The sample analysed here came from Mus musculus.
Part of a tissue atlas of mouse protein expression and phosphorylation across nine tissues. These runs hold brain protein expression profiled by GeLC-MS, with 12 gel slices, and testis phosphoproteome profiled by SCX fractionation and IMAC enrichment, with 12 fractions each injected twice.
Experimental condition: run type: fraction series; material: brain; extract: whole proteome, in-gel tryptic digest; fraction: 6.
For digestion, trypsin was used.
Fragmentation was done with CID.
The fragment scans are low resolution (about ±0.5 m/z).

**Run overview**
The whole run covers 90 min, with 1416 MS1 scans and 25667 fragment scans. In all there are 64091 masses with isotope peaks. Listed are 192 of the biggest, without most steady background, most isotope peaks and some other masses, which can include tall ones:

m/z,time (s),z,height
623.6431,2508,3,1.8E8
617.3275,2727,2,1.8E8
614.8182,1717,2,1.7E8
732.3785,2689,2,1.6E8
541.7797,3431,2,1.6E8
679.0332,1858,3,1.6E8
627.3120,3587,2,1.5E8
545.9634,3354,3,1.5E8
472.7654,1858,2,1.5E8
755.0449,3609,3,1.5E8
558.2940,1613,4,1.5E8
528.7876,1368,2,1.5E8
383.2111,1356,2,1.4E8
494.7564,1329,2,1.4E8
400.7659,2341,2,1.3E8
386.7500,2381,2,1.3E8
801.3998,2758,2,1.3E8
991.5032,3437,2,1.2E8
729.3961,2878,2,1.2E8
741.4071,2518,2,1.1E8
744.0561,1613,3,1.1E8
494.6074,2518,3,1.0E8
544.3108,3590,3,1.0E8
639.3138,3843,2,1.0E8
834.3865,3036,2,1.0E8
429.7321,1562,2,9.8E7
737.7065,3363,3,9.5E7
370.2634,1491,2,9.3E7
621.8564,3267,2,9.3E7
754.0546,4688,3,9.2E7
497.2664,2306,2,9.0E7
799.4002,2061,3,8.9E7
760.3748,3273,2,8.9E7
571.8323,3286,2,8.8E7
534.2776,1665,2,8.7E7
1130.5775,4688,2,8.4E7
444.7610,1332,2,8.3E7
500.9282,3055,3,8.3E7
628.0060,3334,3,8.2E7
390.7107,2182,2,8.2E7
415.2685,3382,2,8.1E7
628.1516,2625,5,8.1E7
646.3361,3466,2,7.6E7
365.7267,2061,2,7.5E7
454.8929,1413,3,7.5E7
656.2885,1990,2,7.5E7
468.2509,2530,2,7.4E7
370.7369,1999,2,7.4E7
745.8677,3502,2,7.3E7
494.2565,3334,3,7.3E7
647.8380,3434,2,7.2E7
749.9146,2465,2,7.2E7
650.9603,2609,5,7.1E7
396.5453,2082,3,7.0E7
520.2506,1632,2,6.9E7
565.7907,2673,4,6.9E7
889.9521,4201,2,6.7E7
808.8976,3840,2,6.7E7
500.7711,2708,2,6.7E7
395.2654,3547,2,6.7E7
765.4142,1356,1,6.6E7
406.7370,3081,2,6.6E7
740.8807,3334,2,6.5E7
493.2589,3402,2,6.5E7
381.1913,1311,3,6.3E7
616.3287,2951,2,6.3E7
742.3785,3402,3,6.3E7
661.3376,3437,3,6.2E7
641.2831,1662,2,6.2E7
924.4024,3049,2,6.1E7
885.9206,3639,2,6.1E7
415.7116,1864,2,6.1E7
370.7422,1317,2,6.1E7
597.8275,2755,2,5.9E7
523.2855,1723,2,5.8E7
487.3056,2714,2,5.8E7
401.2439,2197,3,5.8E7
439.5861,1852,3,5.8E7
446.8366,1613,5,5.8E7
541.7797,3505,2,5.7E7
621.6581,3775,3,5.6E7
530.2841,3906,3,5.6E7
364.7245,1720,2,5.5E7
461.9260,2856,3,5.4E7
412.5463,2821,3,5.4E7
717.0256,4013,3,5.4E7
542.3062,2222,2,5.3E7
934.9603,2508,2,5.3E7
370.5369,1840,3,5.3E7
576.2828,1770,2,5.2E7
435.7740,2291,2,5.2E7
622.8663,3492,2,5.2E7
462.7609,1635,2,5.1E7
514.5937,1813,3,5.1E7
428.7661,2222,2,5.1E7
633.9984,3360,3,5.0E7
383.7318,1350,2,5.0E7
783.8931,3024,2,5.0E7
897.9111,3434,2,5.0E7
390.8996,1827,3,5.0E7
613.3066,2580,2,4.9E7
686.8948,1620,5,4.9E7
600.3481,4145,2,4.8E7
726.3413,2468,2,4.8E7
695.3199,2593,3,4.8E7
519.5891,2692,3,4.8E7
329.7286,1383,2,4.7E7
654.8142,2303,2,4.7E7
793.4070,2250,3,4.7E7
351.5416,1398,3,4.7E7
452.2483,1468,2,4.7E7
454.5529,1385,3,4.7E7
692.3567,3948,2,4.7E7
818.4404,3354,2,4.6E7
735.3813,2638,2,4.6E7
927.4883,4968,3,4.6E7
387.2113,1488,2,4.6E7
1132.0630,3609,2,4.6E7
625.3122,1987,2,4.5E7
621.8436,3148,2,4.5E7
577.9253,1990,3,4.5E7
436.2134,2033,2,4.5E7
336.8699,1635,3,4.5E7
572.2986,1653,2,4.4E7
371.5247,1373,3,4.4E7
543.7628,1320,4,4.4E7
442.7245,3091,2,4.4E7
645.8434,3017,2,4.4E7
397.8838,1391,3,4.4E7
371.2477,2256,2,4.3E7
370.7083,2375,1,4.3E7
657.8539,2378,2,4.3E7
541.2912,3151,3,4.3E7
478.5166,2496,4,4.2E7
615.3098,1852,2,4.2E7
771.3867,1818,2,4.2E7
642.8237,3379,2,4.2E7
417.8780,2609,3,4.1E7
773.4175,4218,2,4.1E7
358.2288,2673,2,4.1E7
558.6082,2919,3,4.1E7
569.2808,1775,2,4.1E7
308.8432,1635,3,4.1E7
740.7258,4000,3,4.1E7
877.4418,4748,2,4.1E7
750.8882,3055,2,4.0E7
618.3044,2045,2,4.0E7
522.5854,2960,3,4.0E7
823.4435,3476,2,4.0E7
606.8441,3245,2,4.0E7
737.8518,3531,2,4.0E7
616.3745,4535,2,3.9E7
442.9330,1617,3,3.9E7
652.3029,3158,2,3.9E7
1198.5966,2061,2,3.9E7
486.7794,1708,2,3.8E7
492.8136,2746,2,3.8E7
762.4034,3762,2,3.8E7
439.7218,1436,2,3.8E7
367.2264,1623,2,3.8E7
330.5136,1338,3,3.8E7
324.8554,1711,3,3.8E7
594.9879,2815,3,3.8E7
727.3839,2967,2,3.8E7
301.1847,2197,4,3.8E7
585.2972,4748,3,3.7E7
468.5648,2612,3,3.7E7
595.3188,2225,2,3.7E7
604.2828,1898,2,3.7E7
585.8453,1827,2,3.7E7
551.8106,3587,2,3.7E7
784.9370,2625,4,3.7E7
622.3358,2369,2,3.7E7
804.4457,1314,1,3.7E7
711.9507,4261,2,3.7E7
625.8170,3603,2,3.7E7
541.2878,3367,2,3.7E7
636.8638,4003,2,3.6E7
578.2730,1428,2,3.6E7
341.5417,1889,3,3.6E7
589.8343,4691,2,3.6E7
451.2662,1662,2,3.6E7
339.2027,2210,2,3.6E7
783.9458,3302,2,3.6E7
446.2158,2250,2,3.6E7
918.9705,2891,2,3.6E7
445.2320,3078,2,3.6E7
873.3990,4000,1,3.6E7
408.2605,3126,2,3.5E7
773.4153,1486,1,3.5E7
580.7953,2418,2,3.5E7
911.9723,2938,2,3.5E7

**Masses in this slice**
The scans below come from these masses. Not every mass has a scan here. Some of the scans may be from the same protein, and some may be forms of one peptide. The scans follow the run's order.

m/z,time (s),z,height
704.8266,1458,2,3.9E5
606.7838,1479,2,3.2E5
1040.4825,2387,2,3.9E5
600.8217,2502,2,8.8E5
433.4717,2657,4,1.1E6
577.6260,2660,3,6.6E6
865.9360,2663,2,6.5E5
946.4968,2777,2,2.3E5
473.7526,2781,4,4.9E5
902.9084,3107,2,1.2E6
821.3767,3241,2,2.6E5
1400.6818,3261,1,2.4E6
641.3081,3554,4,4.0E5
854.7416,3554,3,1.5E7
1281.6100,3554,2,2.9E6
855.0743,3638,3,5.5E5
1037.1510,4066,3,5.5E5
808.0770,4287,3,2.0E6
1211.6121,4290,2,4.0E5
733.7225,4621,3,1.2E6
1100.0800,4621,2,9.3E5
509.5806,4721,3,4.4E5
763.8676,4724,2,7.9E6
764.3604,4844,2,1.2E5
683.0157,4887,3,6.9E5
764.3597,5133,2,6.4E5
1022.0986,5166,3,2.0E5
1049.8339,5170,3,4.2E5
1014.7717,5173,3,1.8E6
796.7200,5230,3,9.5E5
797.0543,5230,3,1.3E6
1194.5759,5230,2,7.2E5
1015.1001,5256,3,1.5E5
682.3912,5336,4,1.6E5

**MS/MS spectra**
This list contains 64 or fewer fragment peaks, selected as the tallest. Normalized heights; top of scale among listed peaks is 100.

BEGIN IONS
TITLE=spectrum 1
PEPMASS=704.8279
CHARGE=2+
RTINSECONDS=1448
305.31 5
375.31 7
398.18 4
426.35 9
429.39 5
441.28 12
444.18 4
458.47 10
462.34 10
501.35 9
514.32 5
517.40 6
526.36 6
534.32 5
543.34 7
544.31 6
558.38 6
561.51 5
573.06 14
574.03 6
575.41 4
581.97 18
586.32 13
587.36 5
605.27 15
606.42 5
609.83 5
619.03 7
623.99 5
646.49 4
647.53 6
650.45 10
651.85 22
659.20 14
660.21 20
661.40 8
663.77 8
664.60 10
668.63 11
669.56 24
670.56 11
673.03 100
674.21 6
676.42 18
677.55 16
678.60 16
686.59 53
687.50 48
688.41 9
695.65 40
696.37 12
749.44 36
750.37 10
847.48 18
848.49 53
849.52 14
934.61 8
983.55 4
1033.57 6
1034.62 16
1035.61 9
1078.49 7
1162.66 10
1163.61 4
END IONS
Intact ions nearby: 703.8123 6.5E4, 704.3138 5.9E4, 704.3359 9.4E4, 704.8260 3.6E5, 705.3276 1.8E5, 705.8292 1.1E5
Match: M[Oxidation]VQSVVYC[Carbamidomethyl]HGGR, probability 99%
Protein: a variant or close relative of Long-chain-fatty-acid--CoA ligase 6 (Acsl6, Q91WC3)
Peaks accounted for: 375.31 = b3, 426.35 = y4, 444.18 = b4-H2O, 462.34 = b4, 543.34 = b5-H2O, 561.51 = b5, 573.06 = y10-H2O 2+, 581.97 = y10 2+, 586.32 = y5, 587.36 = y5 M+1, 695.65 = p-H2O 2+, 749.44 = y6, 750.37 = y6 M+1, 848.49 = y7, 849.52 = y7 M+1, 983.55 = b8, 1034.62 = y9, 1035.61 = y9 M+1, 1162.66 = y10, 1163.61 = y10 M+1

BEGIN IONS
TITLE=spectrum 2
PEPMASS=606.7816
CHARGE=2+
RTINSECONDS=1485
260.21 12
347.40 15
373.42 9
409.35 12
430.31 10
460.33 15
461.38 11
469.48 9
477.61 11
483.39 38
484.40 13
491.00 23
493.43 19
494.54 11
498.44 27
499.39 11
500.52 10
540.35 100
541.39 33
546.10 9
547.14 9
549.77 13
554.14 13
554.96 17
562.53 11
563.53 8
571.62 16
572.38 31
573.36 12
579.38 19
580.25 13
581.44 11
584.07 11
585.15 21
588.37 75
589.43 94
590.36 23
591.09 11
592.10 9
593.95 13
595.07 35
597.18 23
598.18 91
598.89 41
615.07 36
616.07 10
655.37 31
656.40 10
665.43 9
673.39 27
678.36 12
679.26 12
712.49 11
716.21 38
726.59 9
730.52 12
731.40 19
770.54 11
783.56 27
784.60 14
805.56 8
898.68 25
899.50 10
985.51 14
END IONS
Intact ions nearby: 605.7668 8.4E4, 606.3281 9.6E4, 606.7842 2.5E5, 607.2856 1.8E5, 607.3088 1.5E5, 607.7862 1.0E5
Match: GGLSDGE[Carbamidomethyl]GPPGGR, probability 45%
Protein: Synaptic vesicle glycoprotein 2A (Sv2a, Q9JIS5), if the peptide is right
Peaks accounted for: 430.31 = b5, 483.39 = y5, 484.40 = y5 M+1, 493.43 = y10 2+, 540.35 = y6, 541.39 = y6 M+1, 598.18 = p-H2O 2+, 655.37 = b7-H2O, 656.40 = b7-H2O M+1, 673.39 = b7, 712.49 = b8-H2O, 726.59 = y7, 783.56 = y8, 784.60 = y8 M+1, 985.51 = y10

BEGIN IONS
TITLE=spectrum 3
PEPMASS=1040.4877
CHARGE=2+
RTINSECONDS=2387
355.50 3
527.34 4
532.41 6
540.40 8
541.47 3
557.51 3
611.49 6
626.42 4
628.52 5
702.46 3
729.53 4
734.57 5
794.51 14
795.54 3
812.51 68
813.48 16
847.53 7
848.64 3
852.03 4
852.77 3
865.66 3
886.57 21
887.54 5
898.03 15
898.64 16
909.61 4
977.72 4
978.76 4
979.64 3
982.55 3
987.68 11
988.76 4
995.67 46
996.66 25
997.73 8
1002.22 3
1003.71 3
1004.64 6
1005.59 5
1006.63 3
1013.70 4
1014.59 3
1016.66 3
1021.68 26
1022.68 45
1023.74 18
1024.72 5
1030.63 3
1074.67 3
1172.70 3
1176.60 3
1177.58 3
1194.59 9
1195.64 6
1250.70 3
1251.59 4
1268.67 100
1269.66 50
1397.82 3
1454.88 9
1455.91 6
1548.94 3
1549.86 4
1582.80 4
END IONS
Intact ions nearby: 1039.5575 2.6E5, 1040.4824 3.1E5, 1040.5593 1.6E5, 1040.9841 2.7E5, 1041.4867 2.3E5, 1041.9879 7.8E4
Match: LGDPDGAGEPPSTPSGLGAGGDR, probability 99%
Protein: Dystrophia myotonica WD repeat-containing protein (Dmwd, Q08274)
Peaks accounted for: 527.34 = a6, 532.41 = y6, 626.42 = b7, 628.52 = y7-NH3, 702.46 = y8, 794.51 = b9-H2O, 795.54 = b9-H2O M+1, 812.51 = b9, 813.48 = b9 M+1, 886.57 = y10, 887.54 = y10 M+1, 898.03 = y20 2+, 909.61 = b10, 987.68 = y11, 988.76 = y11 M+1, 1074.67 = y12, 1176.60 = b13-H2O, 1194.59 = b13, 1195.64 = b13 M+1, 1250.70 = y14-H2O, 1268.67 = y14, 1269.66 = y14 M+1, 1397.82 = y15, 1454.88 = y16, 1455.91 = y16 M+1, 1548.94 = b17, 1549.86 = b17 M+1, 1582.80 = y18

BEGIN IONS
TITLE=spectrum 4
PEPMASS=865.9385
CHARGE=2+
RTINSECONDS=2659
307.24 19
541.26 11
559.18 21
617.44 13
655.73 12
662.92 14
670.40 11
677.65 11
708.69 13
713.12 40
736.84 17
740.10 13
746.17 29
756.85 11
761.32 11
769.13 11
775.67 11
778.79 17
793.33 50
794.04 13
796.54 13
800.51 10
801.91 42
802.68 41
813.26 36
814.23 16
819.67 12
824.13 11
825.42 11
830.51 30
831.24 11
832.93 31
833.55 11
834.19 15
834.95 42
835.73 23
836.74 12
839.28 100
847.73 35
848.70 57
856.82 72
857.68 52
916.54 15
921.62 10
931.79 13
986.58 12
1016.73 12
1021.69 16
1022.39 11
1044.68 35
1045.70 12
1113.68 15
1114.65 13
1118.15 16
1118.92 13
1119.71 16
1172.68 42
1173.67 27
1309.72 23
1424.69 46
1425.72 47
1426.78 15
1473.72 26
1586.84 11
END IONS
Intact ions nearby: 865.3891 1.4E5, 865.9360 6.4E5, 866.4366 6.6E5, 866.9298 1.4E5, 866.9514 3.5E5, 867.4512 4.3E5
Match: RAEFLGSGLLQHDC[Carbamidomethyl]K, probability 99%
Protein: Long-chain-fatty-acid--CoA ligase 6 (Acsl6, Q91WC3)
Peaks accounted for: 307.24 = y2, 541.26 = y4-H2O, 559.18 = y4, 617.44 = b5, 713.12 = b13 2+, 761.32 = b7, 800.51 = y6 or b8-H2O, 856.82 = p-H2O 2+, 1044.68 = b10, 1045.70 = b10 M+1, 1172.68 = b11, 1173.67 = b11 M+1, 1309.72 = b12, 1424.69 = b13, 1425.72 = b13 M+1

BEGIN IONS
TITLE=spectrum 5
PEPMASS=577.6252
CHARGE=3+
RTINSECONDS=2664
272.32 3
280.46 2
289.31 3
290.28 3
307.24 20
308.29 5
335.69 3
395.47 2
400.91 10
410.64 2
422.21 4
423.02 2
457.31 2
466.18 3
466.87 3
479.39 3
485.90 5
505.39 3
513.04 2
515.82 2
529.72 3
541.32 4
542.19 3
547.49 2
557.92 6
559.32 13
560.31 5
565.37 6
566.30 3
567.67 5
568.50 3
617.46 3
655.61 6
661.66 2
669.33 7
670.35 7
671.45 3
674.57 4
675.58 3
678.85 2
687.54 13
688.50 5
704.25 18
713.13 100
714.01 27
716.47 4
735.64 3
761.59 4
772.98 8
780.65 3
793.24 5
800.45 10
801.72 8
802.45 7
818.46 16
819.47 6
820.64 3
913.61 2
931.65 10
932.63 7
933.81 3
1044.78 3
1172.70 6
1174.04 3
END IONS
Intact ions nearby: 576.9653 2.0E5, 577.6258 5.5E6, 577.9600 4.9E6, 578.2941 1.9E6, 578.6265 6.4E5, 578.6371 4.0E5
The same neutral mass as scan 4, at another charge and at about the same time. Shared peaks include that scan's b5, b7, b10, b11, b13 2+, y2 and y4.
Match: RAEFLGSGLLQHDC[Carbamidomethyl]K, probability 99%
Protein: Long-chain-fatty-acid--CoA ligase 6 (Acsl6, Q91WC3)
Peaks accounted for: 307.24 = y2, 400.91 = y6 2+ or b8-H2O 2+, 422.21 = y3, 485.90 = y8 2+, 541.32 = y4-H2O, 557.92 = y10 2+, 559.32 = y4, 560.31 = y4 M+1, 617.46 = b5, 655.61 = b12 2+, 669.33 = y5-H2O, 674.57 = b6, 704.25 = b13-H2O 2+ or b13-NH3 2+, 713.13 = b13 2+, 761.59 = b7, 800.45 = y6, 818.46 = b8, 819.47 = b8 M+1, 931.65 = b9, 932.63 = b9 M+1, 1044.78 = b10, 1172.70 = b11

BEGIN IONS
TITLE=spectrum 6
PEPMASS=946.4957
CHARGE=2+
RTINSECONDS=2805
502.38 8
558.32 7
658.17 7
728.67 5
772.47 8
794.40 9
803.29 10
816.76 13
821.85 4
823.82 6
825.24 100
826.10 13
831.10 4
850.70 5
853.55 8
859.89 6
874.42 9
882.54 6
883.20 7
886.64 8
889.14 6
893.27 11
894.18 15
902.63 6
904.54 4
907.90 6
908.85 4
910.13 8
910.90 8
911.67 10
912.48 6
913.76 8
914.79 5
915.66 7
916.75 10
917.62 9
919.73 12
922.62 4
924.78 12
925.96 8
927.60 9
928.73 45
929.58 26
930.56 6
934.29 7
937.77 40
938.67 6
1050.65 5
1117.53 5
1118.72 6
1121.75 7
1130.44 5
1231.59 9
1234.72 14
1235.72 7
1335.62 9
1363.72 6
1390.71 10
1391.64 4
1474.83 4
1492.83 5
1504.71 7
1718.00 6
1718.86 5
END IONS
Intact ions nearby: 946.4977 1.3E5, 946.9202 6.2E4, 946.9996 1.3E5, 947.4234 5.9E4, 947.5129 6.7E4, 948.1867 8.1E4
Match: KDREELAQQYETILR, probability 99%
Protein: Synaptic vesicle glycoprotein 2A (Sv2a, Q9JIS5)
Peaks accounted for: 502.38 = y4, 658.17 = b5, 794.40 = y6, 825.24 = y13 2+, 882.54 = y14 2+, 904.54 = y7-H2O, 922.62 = y7, 937.77 = p-H2O 2+, 1050.65 = y8, 1121.75 = y9, 1234.72 = y10, 1235.72 = y10 M+1, 1363.72 = y11, 1390.71 = b11, 1391.64 = b11 M+1, 1492.83 = y12, 1718.00 = b14, 1718.86 = b14 M+1

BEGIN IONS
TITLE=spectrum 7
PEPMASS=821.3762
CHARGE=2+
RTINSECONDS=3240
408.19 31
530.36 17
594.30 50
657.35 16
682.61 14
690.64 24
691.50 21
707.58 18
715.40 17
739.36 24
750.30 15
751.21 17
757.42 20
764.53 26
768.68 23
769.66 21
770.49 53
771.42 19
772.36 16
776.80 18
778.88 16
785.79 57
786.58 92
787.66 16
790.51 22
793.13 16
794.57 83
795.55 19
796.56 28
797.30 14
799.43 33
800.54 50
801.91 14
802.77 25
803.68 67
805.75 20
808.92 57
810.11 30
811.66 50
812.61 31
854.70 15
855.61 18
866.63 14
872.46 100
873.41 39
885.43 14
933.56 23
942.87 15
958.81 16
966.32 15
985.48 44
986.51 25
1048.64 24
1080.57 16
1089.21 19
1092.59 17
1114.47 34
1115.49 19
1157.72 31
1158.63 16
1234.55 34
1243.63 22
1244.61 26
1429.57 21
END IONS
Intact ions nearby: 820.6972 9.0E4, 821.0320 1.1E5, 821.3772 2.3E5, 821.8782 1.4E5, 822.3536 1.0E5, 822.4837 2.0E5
Match: LVDAEELN[Deamidated]YWTC[Carbamidomethyl]K, probability 99%
Protein: Long-chain-fatty-acid--CoA ligase 6 (Acsl6, Q91WC3)
Peaks accounted for: 408.19 = y3, 594.30 = y4, 657.35 = b6, 715.40 = y11 2+, 739.36 = y5-H2O, 757.42 = y5, 770.49 = b7, 771.42 = b7 M+1, 872.46 = y6, 873.41 = y6 M+1, 885.43 = b8, 985.48 = y7, 986.51 = y7 M+1, 1048.64 = b9, 1114.47 = y8, 1115.49 = y8 M+1, 1234.55 = b10, 1243.63 = y9, 1429.57 = y11

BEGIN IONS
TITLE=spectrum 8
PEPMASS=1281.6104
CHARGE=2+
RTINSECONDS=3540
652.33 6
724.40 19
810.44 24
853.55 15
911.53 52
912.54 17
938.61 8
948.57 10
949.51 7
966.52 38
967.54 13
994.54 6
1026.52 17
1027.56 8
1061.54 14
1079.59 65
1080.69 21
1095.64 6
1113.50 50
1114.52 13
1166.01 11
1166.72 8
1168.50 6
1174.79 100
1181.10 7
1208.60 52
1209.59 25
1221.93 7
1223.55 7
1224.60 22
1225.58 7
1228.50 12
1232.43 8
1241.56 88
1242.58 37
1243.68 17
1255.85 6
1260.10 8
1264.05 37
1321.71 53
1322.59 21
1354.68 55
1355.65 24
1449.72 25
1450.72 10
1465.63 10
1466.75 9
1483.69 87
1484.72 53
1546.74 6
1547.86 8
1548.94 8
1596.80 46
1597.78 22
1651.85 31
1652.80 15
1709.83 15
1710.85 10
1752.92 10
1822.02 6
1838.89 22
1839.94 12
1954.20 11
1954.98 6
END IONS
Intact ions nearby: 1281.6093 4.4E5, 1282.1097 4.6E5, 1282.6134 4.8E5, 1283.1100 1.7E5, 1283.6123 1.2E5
Match: TIHQEDELIEIQSDTGTWYQR, probability 99%
Protein: Synaptic vesicle glycoprotein 2A (Sv2a, Q9JIS5)
Peaks accounted for: 652.33 = y4, 724.40 = b6, 810.44 = y6, 853.55 = b7, 911.53 = y7, 912.54 = y7 M+1, 948.57 = b8-H2O, 966.52 = b8, 967.54 = b8 M+1, 1026.52 = y8, 1027.56 = y8 M+1, 1061.54 = b9-H2O, 1079.59 = b9, 1080.69 = b9 M+1, 1095.64 = y9-H2O, 1113.50 = y9, 1114.52 = y9 M+1, 1174.79 = y19 2+, 1208.60 = b10, 1209.59 = b10 M+1, 1223.55 = y10-H2O, 1224.60 = y10-NH3, 1225.58 = y10-NH3 M+1, 1241.56 = y10, 1242.58 = y10 M+1, 1321.71 = b11, 1322.59 = b11 M+1, 1354.68 = y11, 1355.65 = y11 M+1, 1449.72 = b12, 1450.72 = b12 M+1, 1465.63 = y12-H2O, 1466.75 = y12-H2O M+1, 1483.69 = y12, 1484.72 = y12 M+1, 1596.80 = y13, 1597.78 = y13 M+1, 1651.85 = b14, 1652.80 = b14 M+1, 1709.83 = y14, 1710.85 = y14 M+1, 1752.92 = b15, 1822.02 = y15-NH3, 1838.89 = y15, 1839.94 = y15 M+1

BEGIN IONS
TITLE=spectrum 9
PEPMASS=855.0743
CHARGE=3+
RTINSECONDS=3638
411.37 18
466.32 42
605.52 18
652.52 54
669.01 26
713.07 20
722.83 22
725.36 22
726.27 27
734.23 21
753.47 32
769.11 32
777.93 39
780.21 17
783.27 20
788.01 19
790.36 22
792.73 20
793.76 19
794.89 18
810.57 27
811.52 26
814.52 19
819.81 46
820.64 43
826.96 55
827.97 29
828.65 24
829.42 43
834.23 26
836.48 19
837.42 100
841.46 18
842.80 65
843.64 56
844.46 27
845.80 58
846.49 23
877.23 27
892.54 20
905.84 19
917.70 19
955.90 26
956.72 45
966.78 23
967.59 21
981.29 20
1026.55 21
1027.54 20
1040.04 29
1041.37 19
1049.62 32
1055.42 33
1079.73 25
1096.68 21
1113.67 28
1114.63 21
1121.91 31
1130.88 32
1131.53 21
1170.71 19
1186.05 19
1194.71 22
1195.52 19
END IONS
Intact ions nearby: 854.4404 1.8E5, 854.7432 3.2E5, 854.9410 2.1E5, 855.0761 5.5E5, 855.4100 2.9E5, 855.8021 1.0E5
Match: TIHQ[Deamidated]EDELIEIQSDTGTWYQR, probability 45%; or TIHQEDELIEIQSDTGTWYQR isolated at M+1, probability 30%; or TIHQEDELIEIQ[Deamidated]SDTGTWYQR, probability 10%
Protein: Synaptic vesicle glycoprotein 2A (Sv2a, Q9JIS5)
Fragments explained for the leading candidate: 466.32 = y3, 605.52 = b10 2+, 652.52 = y4, 725.36 = b6, 726.27 = b12 2+, 753.47 = y5, 810.57 = y6, 826.96 = b14 2+, 836.48 = b7-H2O, 956.72 = b17 2+, 1026.55 = y8, 1049.62 = b18 2+, 1113.67 = y9, 1114.63 = y9 M+1

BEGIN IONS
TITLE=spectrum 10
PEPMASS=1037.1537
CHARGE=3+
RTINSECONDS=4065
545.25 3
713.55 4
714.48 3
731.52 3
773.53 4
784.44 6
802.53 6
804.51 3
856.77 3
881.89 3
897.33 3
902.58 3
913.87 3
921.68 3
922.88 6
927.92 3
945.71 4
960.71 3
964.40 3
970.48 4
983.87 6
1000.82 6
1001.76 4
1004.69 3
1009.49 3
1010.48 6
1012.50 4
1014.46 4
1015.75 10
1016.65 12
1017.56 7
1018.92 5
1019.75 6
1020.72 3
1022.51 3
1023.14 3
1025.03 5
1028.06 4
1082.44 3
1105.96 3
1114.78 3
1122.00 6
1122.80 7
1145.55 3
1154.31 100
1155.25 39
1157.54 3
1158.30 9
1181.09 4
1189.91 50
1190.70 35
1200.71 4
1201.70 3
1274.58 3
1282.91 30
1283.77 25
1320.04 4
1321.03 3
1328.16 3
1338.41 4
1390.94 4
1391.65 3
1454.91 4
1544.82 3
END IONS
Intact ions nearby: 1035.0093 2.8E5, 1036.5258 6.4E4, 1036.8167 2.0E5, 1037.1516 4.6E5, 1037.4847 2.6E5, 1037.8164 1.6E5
Match: VTESQWAPTC[Carbamidomethyl]ADVHFSYLPLAHM[Oxidation]FER isolated at M+1, probability 90%
Protein: a variant or close relative of Long-chain-fatty-acid--CoA ligase 6 (Acsl6, Q91WC3)
Peaks accounted for: 545.25 = b5, 731.52 = b6, 784.44 = b7-H2O, 802.53 = b7, 902.58 = y7-NH3, 1016.65 = y8, 1017.56 = y8 M+1, 1154.31 = y19 2+, 1189.91 = y20 2+, 1282.91 = y21 2+, 1454.91 = y24 2+

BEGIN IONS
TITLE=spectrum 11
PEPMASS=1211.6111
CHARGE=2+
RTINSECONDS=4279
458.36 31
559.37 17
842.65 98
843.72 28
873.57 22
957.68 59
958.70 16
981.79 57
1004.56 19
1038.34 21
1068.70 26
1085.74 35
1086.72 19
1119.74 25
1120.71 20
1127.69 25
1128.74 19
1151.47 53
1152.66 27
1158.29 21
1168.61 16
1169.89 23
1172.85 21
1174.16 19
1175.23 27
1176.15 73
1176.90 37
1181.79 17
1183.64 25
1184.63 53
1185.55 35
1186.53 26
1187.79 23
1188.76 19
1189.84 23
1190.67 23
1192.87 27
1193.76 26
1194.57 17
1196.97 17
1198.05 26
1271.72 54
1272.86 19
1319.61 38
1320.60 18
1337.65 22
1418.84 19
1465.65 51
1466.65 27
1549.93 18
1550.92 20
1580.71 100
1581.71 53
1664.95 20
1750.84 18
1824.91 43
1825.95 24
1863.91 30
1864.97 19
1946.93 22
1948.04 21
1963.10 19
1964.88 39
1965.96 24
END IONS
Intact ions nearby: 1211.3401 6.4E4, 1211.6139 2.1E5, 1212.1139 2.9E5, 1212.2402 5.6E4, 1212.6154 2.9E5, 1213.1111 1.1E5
Match: AIYIHC[Carbamidomethyl]DMFSVQN[Deamidated]GLLTPTLK, probability 99%
Protein: Long-chain-fatty-acid--CoA ligase 6 (Acsl6, Q91WC3)
Peaks accounted for: 458.36 = y4, 559.37 = y5, 842.65 = y8, 843.72 = y8 M+1, 957.68 = y9, 958.70 = y9 M+1, 981.79 = y17 2+, 1004.56 = b8, 1038.34 = y18 2+, 1068.70 = y10-NH3, 1085.74 = y10, 1086.72 = y10 M+1, 1119.74 = y19 2+, 1151.47 = b9, 1152.66 = b9 M+1, 1176.15 = y20 2+, 1184.63 = y11, 1185.55 = y11 M+1, 1271.72 = y12, 1272.86 = y12 M+1, 1319.61 = b11-H2O, 1320.60 = b11-H2O M+1, 1337.65 = b11, 1418.84 = y13, 1465.65 = b12, 1466.65 = b12 M+1, 1549.93 = y14, 1550.92 = y14 M+1, 1580.71 = b13, 1581.71 = b13 M+1, 1664.95 = y15, 1750.84 = b15, 1824.91 = y16, 1825.95 = y16 M+1, 1863.91 = b16, 1864.97 = b16 M+1, 1946.93 = b17-H2O, 1948.04 = b17-H2O M+1, 1964.88 = b17, 1965.96 = b17 M+1

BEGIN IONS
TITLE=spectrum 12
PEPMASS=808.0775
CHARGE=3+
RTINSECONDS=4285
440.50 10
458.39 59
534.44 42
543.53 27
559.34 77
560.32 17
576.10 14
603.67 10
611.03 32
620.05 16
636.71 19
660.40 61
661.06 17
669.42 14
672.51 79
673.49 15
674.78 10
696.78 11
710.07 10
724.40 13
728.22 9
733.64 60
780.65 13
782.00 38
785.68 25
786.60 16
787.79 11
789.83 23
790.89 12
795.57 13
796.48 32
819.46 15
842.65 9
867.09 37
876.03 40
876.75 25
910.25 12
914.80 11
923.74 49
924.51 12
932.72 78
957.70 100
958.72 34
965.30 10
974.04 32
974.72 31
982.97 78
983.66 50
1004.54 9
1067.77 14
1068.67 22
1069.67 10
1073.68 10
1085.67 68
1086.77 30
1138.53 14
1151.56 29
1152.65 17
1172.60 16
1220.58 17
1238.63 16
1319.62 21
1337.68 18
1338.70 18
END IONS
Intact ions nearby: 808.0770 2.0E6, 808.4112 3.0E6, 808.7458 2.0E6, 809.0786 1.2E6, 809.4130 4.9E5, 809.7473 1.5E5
The same neutral mass as scan 11, at another charge and at about the same time. Shared peaks include that scan's b8, b9, b11, y4, y5, y8, y9 and y10.
Match: AIYIHC[Carbamidomethyl]DMFSVQN[Deamidated]GLLTPTLK, probability 98%
Protein: Long-chain-fatty-acid--CoA ligase 6 (Acsl6, Q91WC3)
Peaks accounted for: 458.39 = y4, 543.53 = y10 2+, 559.34 = y5, 560.32 = y5 M+1, 611.03 = b10-H2O 2+, 620.05 = b10 2+, 636.71 = y12 2+, 660.40 = b11-H2O 2+, 669.42 = b11 2+, 672.51 = y6, 673.49 = y6 M+1, 710.07 = y13 2+, 724.40 = b12-H2O 2+, 733.64 = b12 2+, 782.00 = b13-H2O 2+, 785.68 = y7, 786.60 = y7 M+1, 819.46 = b14 2+, 842.65 = y8, 867.09 = b15-H2O 2+, 876.03 = b15 2+, 923.74 = b16-H2O 2+, 932.72 = b16 2+, 957.70 = y9, 958.72 = y9 M+1, 974.04 = b17-H2O 2+, 982.97 = b17 2+, 1004.54 = b8, 1068.67 = y10-NH3, 1069.67 = y10-NH3 M+1, 1085.67 = y10, 1086.77 = y10 M+1, 1138.53 = b20 2+, 1151.56 = b9, 1152.65 = b9 M+1, 1220.58 = b10-H2O, 1238.63 = b10, 1319.62 = b11-H2O, 1337.68 = b11, 1338.70 = b11 M+1

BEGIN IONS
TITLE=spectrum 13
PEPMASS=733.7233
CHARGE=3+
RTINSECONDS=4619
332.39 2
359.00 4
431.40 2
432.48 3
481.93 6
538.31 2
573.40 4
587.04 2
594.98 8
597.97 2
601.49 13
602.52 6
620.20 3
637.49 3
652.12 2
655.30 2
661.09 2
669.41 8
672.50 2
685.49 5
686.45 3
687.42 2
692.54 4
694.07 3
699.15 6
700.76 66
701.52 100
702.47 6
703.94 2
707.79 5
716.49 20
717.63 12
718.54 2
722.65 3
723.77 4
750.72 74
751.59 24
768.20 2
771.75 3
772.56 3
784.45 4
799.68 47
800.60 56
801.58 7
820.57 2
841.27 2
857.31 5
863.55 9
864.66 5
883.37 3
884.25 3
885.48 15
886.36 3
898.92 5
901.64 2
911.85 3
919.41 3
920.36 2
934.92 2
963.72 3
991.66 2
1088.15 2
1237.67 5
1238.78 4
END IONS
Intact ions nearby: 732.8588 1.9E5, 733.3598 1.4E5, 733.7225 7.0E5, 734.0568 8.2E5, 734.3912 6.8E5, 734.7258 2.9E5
Match: AFLVGIVVPDPEVM[Oxidation]PSWAQK, probability 99%
Protein: Long-chain-fatty-acid--CoA ligase 6 (Acsl6, Q91WC3)
Peaks accounted for: 332.39 = b3, 431.40 = b4, 594.98 = y10 2+, 601.49 = b6, 602.52 = b6 M+1, 700.76 = y12 2+, 716.49 = y6, 717.63 = y6 M+1, 750.72 = y13 2+, 799.68 = b8, 863.55 = y7, 864.66 = y7 M+1

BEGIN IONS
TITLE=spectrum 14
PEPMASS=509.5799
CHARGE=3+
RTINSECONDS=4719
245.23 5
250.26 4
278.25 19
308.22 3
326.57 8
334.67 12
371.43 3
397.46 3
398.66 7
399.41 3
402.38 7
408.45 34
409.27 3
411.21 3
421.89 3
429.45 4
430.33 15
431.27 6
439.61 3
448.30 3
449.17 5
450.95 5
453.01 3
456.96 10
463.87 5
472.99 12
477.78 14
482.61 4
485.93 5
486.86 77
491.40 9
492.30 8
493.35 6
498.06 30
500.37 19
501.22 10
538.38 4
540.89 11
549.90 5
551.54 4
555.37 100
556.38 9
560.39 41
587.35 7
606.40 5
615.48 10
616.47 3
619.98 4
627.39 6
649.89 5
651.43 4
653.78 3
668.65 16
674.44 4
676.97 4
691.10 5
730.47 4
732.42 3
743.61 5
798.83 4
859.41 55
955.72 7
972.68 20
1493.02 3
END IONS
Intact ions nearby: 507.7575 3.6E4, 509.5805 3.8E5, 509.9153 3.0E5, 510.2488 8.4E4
Match: NNSIWDELFFNK, probability 99%
Protein: Long-chain-fatty-acid--CoA ligase 6 (Acsl6, Q91WC3)
Peaks accounted for: 278.25 = y4 2+, 399.41 = y6 2+, 408.45 = y3, 409.27 = y3 M+1, 429.45 = b4, 430.33 = b7 2+, 456.96 = y7 2+, 477.78 = b8-H2O 2+, 486.86 = b8 2+, 538.38 = y4-NH3, 540.89 = y8-H2O 2+, 549.90 = y8 2+, 551.54 = b9-H2O 2+, 555.37 = y4, 556.38 = y4 M+1, 560.39 = b9 2+, 606.40 = y9 2+, 615.48 = b5, 616.47 = b5 M+1, 668.65 = y5, 691.10 = b11 2+, 730.47 = b6, 859.41 = b7, 972.68 = b8

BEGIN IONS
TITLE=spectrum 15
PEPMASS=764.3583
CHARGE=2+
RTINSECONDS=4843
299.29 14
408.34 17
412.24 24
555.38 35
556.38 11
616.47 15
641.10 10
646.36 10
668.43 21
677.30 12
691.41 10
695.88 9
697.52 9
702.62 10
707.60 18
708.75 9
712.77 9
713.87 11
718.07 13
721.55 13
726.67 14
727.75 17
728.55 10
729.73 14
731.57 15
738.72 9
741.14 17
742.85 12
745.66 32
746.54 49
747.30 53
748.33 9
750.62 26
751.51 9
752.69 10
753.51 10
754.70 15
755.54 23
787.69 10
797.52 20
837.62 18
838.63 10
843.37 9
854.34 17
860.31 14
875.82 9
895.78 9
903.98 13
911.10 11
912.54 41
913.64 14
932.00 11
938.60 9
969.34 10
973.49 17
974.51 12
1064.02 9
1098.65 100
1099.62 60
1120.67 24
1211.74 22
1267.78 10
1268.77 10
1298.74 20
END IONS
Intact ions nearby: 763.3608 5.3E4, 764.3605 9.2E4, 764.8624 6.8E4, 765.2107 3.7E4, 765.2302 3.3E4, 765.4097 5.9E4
Against scan 14, the neutral mass is about 0.98 Da heavier. Recurring here: that scan's y3, y4 and y5.
Match: NN[Deamidated]SIWDELFFNK, probability 55%; or N[Deamidated]NSIWDELFFNK, probability 40%
The fragments leave the site open.
Protein: Long-chain-fatty-acid--CoA ligase 6 (Acsl6, Q91WC3)
Fragments explained for the leading candidate: 299.29 = b3-H2O, 408.34 = y3, 412.24 = b4-H2O, 555.38 = y4, 556.38 = y4 M+1, 616.47 = b5, 668.43 = y5, 707.60 = y11 2+, 755.54 = p-H2O 2+, 797.52 = y6, 843.37 = b7-NH3, 912.54 = y7, 913.64 = y7 M+1, 973.49 = b8, 974.51 = b8 M+1, 1098.65 = y8, 1099.62 = y8 M+1, 1120.67 = b9, 1211.74 = y9, 1267.78 = b10, 1268.77 = b10 M+1, 1298.74 = y10

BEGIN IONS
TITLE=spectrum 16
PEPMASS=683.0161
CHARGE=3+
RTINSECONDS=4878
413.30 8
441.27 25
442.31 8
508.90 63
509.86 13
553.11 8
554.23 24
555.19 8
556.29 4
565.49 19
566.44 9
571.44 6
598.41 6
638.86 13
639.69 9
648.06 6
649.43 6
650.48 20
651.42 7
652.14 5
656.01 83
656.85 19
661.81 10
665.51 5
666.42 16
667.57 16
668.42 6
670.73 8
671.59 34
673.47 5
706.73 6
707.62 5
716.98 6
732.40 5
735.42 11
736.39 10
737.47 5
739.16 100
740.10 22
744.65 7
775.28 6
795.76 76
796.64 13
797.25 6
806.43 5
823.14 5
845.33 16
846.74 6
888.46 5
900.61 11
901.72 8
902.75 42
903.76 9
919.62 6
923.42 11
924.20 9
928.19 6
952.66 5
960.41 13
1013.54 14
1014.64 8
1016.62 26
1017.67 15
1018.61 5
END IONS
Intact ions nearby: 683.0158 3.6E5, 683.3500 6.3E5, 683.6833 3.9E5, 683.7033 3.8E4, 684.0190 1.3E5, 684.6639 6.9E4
Match: QDDVLISFLPLAHM[Oxidation]FER, probability 99%
Protein: Long-chain-fatty-acid--CoA ligase 6 (Acsl6, Q91WC3)
Peaks accounted for: 508.90 = y8 2+, 554.23 = b5-NH3, 555.19 = b5-NH3 M+1, 565.49 = y9 2+, 571.44 = b5, 598.41 = y4, 638.86 = y10 2+, 666.42 = b6-H2O, 735.42 = y5, 739.16 = y12 2+, 795.76 = y13 2+, 806.43 = y6, 845.33 = y14 2+, 902.75 = y15 2+, 919.62 = y7, 960.41 = y16 2+, 1013.54 = b9-H2O, 1014.64 = b9-H2O M+1, 1016.62 = y8, 1017.67 = y8 M+1

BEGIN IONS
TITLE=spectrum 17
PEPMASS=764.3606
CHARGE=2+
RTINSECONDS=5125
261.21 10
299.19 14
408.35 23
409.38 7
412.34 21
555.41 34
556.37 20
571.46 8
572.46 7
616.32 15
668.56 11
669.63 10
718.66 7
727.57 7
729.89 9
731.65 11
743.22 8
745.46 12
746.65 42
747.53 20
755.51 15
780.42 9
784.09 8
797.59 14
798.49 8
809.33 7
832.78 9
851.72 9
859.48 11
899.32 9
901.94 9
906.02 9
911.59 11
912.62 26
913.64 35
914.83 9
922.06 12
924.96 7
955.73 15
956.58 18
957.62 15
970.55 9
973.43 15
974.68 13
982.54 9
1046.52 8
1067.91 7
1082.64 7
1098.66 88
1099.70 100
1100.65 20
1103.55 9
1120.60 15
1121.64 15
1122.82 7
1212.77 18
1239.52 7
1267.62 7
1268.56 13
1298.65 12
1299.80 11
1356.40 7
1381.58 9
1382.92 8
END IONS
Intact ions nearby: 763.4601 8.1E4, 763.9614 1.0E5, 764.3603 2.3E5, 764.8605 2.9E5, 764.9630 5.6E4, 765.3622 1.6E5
Compared with scan 14, this peptide measures about 0.99 Da heavier. The peaks in common include scan 14's y3, y4 and y5.
Match: N[Deamidated]NSIWDELFFNK, probability 60%; or NN[Deamidated]SIWDELFFNK, probability 35%
The fragments leave the site open.
Protein: Long-chain-fatty-acid--CoA ligase 6 (Acsl6, Q91WC3)
Fragments explained for the leading candidate: 261.21 = y2, 299.19 = b3-H2O, 408.35 = y3, 409.38 = y3 M+1, 412.34 = b4-H2O, 555.41 = y4, 616.32 = b5, 668.56 = y5, 755.51 = p-H2O 2+, 780.42 = y6-NH3, 797.59 = y6, 798.49 = y6 M+1, 912.62 = y7, 956.58 = b8-NH3, 973.43 = b8, 1098.66 = y8, 1103.55 = b9-NH3, 1120.60 = b9, 1267.62 = b10, 1298.65 = y10, 1299.80 = y10 M+1, 1381.58 = b11

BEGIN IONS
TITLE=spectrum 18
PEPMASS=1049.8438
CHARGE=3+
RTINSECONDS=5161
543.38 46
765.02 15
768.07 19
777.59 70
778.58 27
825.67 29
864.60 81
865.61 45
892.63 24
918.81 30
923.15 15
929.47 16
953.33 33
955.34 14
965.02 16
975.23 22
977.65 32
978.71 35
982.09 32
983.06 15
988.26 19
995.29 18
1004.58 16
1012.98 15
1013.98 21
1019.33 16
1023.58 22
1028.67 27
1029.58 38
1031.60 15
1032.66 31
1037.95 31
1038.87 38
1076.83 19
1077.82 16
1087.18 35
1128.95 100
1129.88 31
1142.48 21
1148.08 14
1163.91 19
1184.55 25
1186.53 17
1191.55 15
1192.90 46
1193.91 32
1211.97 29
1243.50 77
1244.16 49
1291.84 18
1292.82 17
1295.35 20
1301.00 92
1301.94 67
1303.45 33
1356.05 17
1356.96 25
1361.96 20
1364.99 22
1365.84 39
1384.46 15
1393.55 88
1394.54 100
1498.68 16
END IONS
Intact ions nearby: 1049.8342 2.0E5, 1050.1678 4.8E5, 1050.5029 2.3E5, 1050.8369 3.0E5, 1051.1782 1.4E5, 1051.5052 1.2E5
Match: FGSAGQDTQFC[Carbamidomethyl]LWDLTEDVLSPHPSLAR, probability 90%
Protein: Dystrophia myotonica WD repeat-containing protein (Dmwd, Q08274)
Peaks accounted for: 543.38 = y5, 768.07 = y14 2+, 777.59 = y7, 778.58 = y7 M+1, 825.67 = y15 2+, 864.60 = y8, 865.61 = y8 M+1, 892.63 = b9, 918.81 = y16 2+, 929.47 = y24 3+, 975.23 = y17 2+, 977.65 = y9, 982.09 = y26 3+, 1076.83 = y10, 1077.82 = y10 M+1, 1128.95 = y19 2+, 1142.48 = b20 2+, 1186.53 = b21 2+, 1191.55 = y11, 1192.90 = y20 2+, 1243.50 = y21 2+, 1291.84 = y22-H2O 2+, 1301.00 = y22 2+, 1303.45 = b23 2+, 1364.99 = y23 2+, 1384.46 = y24-H2O 2+, 1393.55 = y24 2+, 1498.68 = b13

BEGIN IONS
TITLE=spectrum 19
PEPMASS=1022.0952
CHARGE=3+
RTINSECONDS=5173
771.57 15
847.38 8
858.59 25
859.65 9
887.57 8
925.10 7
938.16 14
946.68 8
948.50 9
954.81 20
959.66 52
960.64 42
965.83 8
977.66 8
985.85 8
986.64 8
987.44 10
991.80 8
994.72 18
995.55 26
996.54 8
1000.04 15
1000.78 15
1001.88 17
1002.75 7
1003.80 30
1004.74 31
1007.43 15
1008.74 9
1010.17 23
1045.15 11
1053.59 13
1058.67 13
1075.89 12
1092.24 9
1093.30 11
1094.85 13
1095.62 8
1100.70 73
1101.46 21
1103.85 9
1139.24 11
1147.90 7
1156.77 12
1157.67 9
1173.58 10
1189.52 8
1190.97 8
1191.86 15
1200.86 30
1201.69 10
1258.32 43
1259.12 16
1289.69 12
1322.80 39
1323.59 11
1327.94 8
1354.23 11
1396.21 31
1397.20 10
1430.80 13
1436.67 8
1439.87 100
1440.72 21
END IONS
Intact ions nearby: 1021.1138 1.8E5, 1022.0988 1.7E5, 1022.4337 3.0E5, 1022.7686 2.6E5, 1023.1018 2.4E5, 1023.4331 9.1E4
Match: SVSFEDSLFEEC[Carbamidomethyl]YFEDVTSSNTFFR, carrying a sodium ion in place of a proton (+21.982 Da) at an undetermined site, probability 90%
Protein: Synaptic vesicle glycoprotein 2A (Sv2a, Q9JIS5)
Peaks accounted for: 771.57 = y6, 858.59 = y7, 859.65 = y7 M+1, 946.68 = b15 2+, 959.66 = y8, 1053.59 = b17 2+, 1058.67 = y9, 1100.70 = y17 2+, 1173.58 = y10, 1190.97 = b20 2+, 1200.86 = y19 2+, 1258.32 = y20 2+, 1322.80 = y21 2+, 1396.21 = y22 2+, 1430.80 = b12, 1439.87 = y23 2+

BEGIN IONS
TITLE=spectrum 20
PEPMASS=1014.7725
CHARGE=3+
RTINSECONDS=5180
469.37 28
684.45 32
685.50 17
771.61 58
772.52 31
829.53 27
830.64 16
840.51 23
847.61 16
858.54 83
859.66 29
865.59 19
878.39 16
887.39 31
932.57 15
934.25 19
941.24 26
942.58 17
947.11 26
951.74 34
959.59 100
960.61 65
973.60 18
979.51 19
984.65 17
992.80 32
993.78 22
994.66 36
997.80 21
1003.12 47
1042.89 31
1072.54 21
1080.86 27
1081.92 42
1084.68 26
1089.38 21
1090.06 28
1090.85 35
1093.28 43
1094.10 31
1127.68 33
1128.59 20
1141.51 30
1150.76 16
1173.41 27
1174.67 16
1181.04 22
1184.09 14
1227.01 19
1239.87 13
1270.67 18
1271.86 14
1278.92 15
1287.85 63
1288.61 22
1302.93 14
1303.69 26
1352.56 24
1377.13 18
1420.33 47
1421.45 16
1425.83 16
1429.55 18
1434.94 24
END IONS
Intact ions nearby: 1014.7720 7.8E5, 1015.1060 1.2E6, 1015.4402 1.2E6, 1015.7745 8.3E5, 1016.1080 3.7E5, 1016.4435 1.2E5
Relative to scan 19, this peptide measures about 21.97 Da lighter. Recurring here: that scan's y6, y7 and y8. Shifted by that mass, divided by the ion's charge: scan 19's b17 2+ to 1042.89.
Match: SVSFEDSLFEEC[Carbamidomethyl]YFEDVTSSNTFFR, probability 90%
Protein: Synaptic vesicle glycoprotein 2A (Sv2a, Q9JIS5)
Peaks accounted for: 469.37 = y3, 684.45 = y5, 685.50 = y5 M+1, 771.61 = y6, 772.52 = y6 M+1, 840.51 = y7-H2O, 858.54 = y7, 859.66 = y7 M+1, 865.59 = b8, 942.58 = y8-NH3 or y15-H2O 2+, 951.74 = y15 2+, 959.59 = y8, 960.61 = y8 M+1, 992.80 = b16 2+, 1042.89 = b17 2+, 1093.28 = b18 2+, 1127.68 = b19-H2O 2+, 1141.51 = b10, 1270.67 = b11, 1271.86 = b11 M+1, 1287.85 = b22 2+, 1425.83 = b24-H2O 2+, 1434.94 = b24 2+

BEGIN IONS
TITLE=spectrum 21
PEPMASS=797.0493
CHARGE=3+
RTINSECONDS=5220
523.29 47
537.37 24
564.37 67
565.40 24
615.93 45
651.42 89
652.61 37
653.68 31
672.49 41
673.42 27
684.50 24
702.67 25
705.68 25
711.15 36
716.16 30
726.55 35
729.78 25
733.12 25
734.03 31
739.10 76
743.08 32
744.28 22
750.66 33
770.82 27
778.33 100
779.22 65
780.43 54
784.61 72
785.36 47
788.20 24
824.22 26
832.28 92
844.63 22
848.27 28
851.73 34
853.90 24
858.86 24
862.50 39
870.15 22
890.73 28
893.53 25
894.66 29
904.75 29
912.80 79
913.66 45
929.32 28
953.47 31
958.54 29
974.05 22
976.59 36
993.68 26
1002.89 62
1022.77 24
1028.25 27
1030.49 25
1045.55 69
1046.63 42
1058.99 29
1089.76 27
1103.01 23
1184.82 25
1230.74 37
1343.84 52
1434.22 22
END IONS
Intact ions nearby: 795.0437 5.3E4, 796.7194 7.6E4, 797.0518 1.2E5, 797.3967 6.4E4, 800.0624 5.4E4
Match: ALSLGGQVWGN[Deamidated]FLSC[Carbamidomethyl]FSPEYR, probability 55%; or ALSLGGQVWGNFLSC[Carbamidomethyl]FSPEYR isolated at M+1, probability 15%
Either deamidation, or the instrument picked a heavier isotope.
Protein: Synaptic vesicle glycoprotein 2A (Sv2a, Q9JIS5), if the peptide is right
Fragments explained for the leading candidate: 523.29 = y8 2+, 564.37 = y4, 565.40 = y4 M+1, 651.42 = y5, 652.61 = y5 M+1, 711.15 = y11 2+, 726.55 = b8, 832.28 = y13 2+, 870.15 = b16 2+, 894.66 = b9-H2O, 904.75 = b17-H2O 2+, 958.54 = y7, 1002.89 = y17 2+, 1045.55 = y8, 1046.63 = y8 M+1, 1103.01 = y19 2+

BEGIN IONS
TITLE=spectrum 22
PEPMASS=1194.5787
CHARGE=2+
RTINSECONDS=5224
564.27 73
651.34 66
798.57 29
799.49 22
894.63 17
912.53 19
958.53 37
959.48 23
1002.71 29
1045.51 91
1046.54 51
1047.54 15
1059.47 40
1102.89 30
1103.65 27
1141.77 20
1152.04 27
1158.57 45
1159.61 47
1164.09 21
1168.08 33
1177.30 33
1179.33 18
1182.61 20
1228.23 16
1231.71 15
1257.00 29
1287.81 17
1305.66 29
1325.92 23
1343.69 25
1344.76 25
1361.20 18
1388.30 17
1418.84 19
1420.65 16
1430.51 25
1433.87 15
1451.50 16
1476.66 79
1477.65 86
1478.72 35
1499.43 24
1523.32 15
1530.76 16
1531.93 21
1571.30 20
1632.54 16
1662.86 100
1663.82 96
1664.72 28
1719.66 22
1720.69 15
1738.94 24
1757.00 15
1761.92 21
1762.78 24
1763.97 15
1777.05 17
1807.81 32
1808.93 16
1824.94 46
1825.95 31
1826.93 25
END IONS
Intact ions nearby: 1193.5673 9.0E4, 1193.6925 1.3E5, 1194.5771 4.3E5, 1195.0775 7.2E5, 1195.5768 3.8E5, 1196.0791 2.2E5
Match: ALSLGGQVWGNFLSC[Carbamidomethyl]FSPEYR, probability 99%
Protein: Synaptic vesicle glycoprotein 2A (Sv2a, Q9JIS5)
Peaks accounted for: 564.27 = y4, 651.34 = y5, 798.57 = y6, 894.63 = b9-H2O, 912.53 = b9, 958.53 = y7, 959.48 = y7 M+1, 1002.71 = y17 2+, 1045.51 = y8, 1046.54 = y8 M+1, 1059.47 = y18 2+, 1102.89 = y19 2+, 1158.57 = y9, 1305.66 = y10, 1343.69 = b13, 1344.76 = b13 M+1, 1476.66 = y12, 1477.65 = y12 M+1, 1662.86 = y13, 1663.82 = y13 M+1, 1761.92 = y14, 1762.78 = y14 M+1, 1824.94 = b17, 1825.95 = b17 M+1

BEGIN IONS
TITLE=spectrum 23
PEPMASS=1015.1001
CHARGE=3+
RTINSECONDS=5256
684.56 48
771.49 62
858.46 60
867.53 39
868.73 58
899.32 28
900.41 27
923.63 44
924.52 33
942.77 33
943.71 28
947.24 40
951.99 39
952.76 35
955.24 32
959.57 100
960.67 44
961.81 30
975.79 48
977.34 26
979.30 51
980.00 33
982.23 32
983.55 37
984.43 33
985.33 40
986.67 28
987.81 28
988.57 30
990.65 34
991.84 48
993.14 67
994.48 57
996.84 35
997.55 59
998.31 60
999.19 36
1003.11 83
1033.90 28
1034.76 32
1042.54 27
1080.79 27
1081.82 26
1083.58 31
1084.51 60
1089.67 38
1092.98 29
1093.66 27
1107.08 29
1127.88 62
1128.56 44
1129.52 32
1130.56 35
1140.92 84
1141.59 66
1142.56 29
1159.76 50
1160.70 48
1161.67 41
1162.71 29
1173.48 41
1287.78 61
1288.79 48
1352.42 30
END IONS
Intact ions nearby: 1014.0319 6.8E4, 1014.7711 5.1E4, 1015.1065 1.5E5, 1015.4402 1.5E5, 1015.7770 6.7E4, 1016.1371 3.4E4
Match: SVSFEDSLFEEC[Carbamidomethyl]YFEDVTSSNTFFR isolated at M+1, probability 50%
Protein: Synaptic vesicle glycoprotein 2A (Sv2a, Q9JIS5), if the peptide is right
Peaks accounted for: 684.56 = y5, 771.49 = y6, 858.46 = y7, 959.57 = y8, 960.67 = y8 M+1, 993.14 = b16 2+, 1042.54 = b17 2+, 1080.79 = y17-H2O 2+, 1089.67 = y17 2+, 1092.98 = b18 2+, 1141.59 = b10, 1142.56 = b10 M+1, 1287.78 = b22 2+

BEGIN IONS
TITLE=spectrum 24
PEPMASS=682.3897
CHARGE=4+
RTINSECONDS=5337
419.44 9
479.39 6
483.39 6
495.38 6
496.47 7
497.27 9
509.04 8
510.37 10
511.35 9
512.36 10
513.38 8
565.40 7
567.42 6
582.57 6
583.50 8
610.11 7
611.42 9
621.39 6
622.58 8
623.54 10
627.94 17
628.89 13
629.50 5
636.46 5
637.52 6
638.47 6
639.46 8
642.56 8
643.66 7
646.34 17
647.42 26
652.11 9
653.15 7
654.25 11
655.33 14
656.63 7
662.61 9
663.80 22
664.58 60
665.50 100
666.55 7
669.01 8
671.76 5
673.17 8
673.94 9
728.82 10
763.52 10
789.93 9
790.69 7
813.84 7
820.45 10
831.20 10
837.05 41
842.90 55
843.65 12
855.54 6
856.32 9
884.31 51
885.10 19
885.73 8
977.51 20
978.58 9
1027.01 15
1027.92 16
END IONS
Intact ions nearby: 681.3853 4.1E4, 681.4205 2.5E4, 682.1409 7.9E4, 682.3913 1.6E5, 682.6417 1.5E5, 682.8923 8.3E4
Match: SLSATTLVSVGALAAVLAYWLTHR[Deamidated]PK, probability 40%; or SLSATTLVSVGALAAVLAYWLTHRPK isolated at M+1, probability 40%
Either deamidation, or the instrument picked a heavier isotope.
Protein: Long-chain-fatty-acid--CoA ligase 6 (Acsl6, Q91WC3), if the peptide is right
Fragments explained for the leading candidate: 621.39 = y5-H2O, 636.46 = b14 2+, 639.46 = y5, 820.45 = y14 2+, 842.90 = y24 3+, 856.32 = y15 2+, 884.31 = y16 2+, 977.51 = y18 2+, 1027.01 = y19 2+

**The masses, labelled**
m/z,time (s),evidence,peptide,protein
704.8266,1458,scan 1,M[Oxidation]VQSVVYC[Carbamidomethyl]HGGR,a variant or close relative of Acsl6
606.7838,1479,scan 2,GGLSDGE[Carbamidomethyl]GPPGGR (only a guess),"Sv2a, if the peptide is right"
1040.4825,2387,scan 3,LGDPDGAGEPPSTPSGLGAGGDR,Dmwd
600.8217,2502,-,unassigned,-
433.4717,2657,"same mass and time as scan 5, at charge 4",RAEFLGSGLLQHDC[Carbamidomethyl]K,Acsl6
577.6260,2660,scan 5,RAEFLGSGLLQHDC[Carbamidomethyl]K,Acsl6
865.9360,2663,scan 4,RAEFLGSGLLQHDC[Carbamidomethyl]K,Acsl6
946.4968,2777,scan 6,KDREELAQQYETILR,Sv2a
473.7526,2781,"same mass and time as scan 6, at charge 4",KDREELAQQYETILR,Sv2a
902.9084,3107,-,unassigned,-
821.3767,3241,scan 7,LVDAEELN[Deamidated]YWTC[Carbamidomethyl]K,Acsl6
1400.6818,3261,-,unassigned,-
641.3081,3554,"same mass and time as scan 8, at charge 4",TIHQEDELIEIQSDTGTWYQR,Sv2a
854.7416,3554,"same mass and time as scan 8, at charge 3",TIHQEDELIEIQSDTGTWYQR,Sv2a
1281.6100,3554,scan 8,TIHQEDELIEIQSDTGTWYQR,Sv2a
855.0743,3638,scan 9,TIHQ[Deamidated]EDELIEIQSDTGTWYQR (modification uncertain),Sv2a
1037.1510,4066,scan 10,VTESQWAPTC[Carbamidomethyl]ADVHFSYLPLAHM[Oxidation]FER isolated at M+1,a variant or close relative of Acsl6
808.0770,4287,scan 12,AIYIHC[Carbamidomethyl]DMFSVQN[Deamidated]GLLTPTLK,Acsl6
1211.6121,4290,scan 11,AIYIHC[Carbamidomethyl]DMFSVQN[Deamidated]GLLTPTLK,Acsl6
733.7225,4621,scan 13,AFLVGIVVPDPEVM[Oxidation]PSWAQK,Acsl6
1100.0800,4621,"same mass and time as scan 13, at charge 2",AFLVGIVVPDPEVM[Oxidation]PSWAQK,Acsl6
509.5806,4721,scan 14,NNSIWDELFFNK,Acsl6
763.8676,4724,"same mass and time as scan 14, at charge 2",NNSIWDELFFNK,Acsl6
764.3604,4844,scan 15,NN[Deamidated]SIWDELFFNK (site uncertain),Acsl6
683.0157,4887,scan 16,QDDVLISFLPLAHM[Oxidation]FER,Acsl6
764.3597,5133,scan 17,N[Deamidated]NSIWDELFFNK (site uncertain),Acsl6
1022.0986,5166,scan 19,"SVSFEDSLFEEC[Carbamidomethyl]YFEDVTSSNTFFR, carrying a sodium ion in place of a proton (+21.982 Da) at an undetermined site",Sv2a
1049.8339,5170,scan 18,FGSAGQDTQFC[Carbamidomethyl]LWDLTEDVLSPHPSLAR,Dmwd
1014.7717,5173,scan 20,SVSFEDSLFEEC[Carbamidomethyl]YFEDVTSSNTFFR,Sv2a
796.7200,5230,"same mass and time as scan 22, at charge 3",ALSLGGQVWGNFLSC[Carbamidomethyl]FSPEYR,Sv2a
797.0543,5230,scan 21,ALSLGGQVWGN[Deamidated]FLSC[Carbamidomethyl]FSPEYR (uncertain),"Sv2a, if the peptide is right"
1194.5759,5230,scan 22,ALSLGGQVWGNFLSC[Carbamidomethyl]FSPEYR,Sv2a
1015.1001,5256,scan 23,SVSFEDSLFEEC[Carbamidomethyl]YFEDVTSSNTFFR isolated at M+1 (only a guess),"Sv2a, if the peptide is right"
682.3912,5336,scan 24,SLSATTLVSVGALAAVLAYWLTHR[Deamidated]PK (only a guess),"Acsl6, if the peptide is right"

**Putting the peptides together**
- Scans 1, 4, 5, 7, 10, 11, 12, 13, 14, 15, 16 and 17: 8 peptides of Long-chain-fatty-acid--CoA ligase 6 (Acsl6, Q91WC3) or of its close relatives. Scan 24 may belong here too.
- Scans 3 and 18: 2 peptides of Dystrophia myotonica WD repeat-containing protein (Dmwd, Q08274). These scans cover residues 100-122 and 423-450 of its 665 residues.
- Scans 6, 8, 9, 19, 20 and 22: 4 peptides of Synaptic vesicle glycoprotein 2A (Sv2a, Q9JIS5). These scans cover residues 143-157, 399-419, 424-444 and 523-547 of its 742 residues. Scans 2, 21 and 23 may belong here too.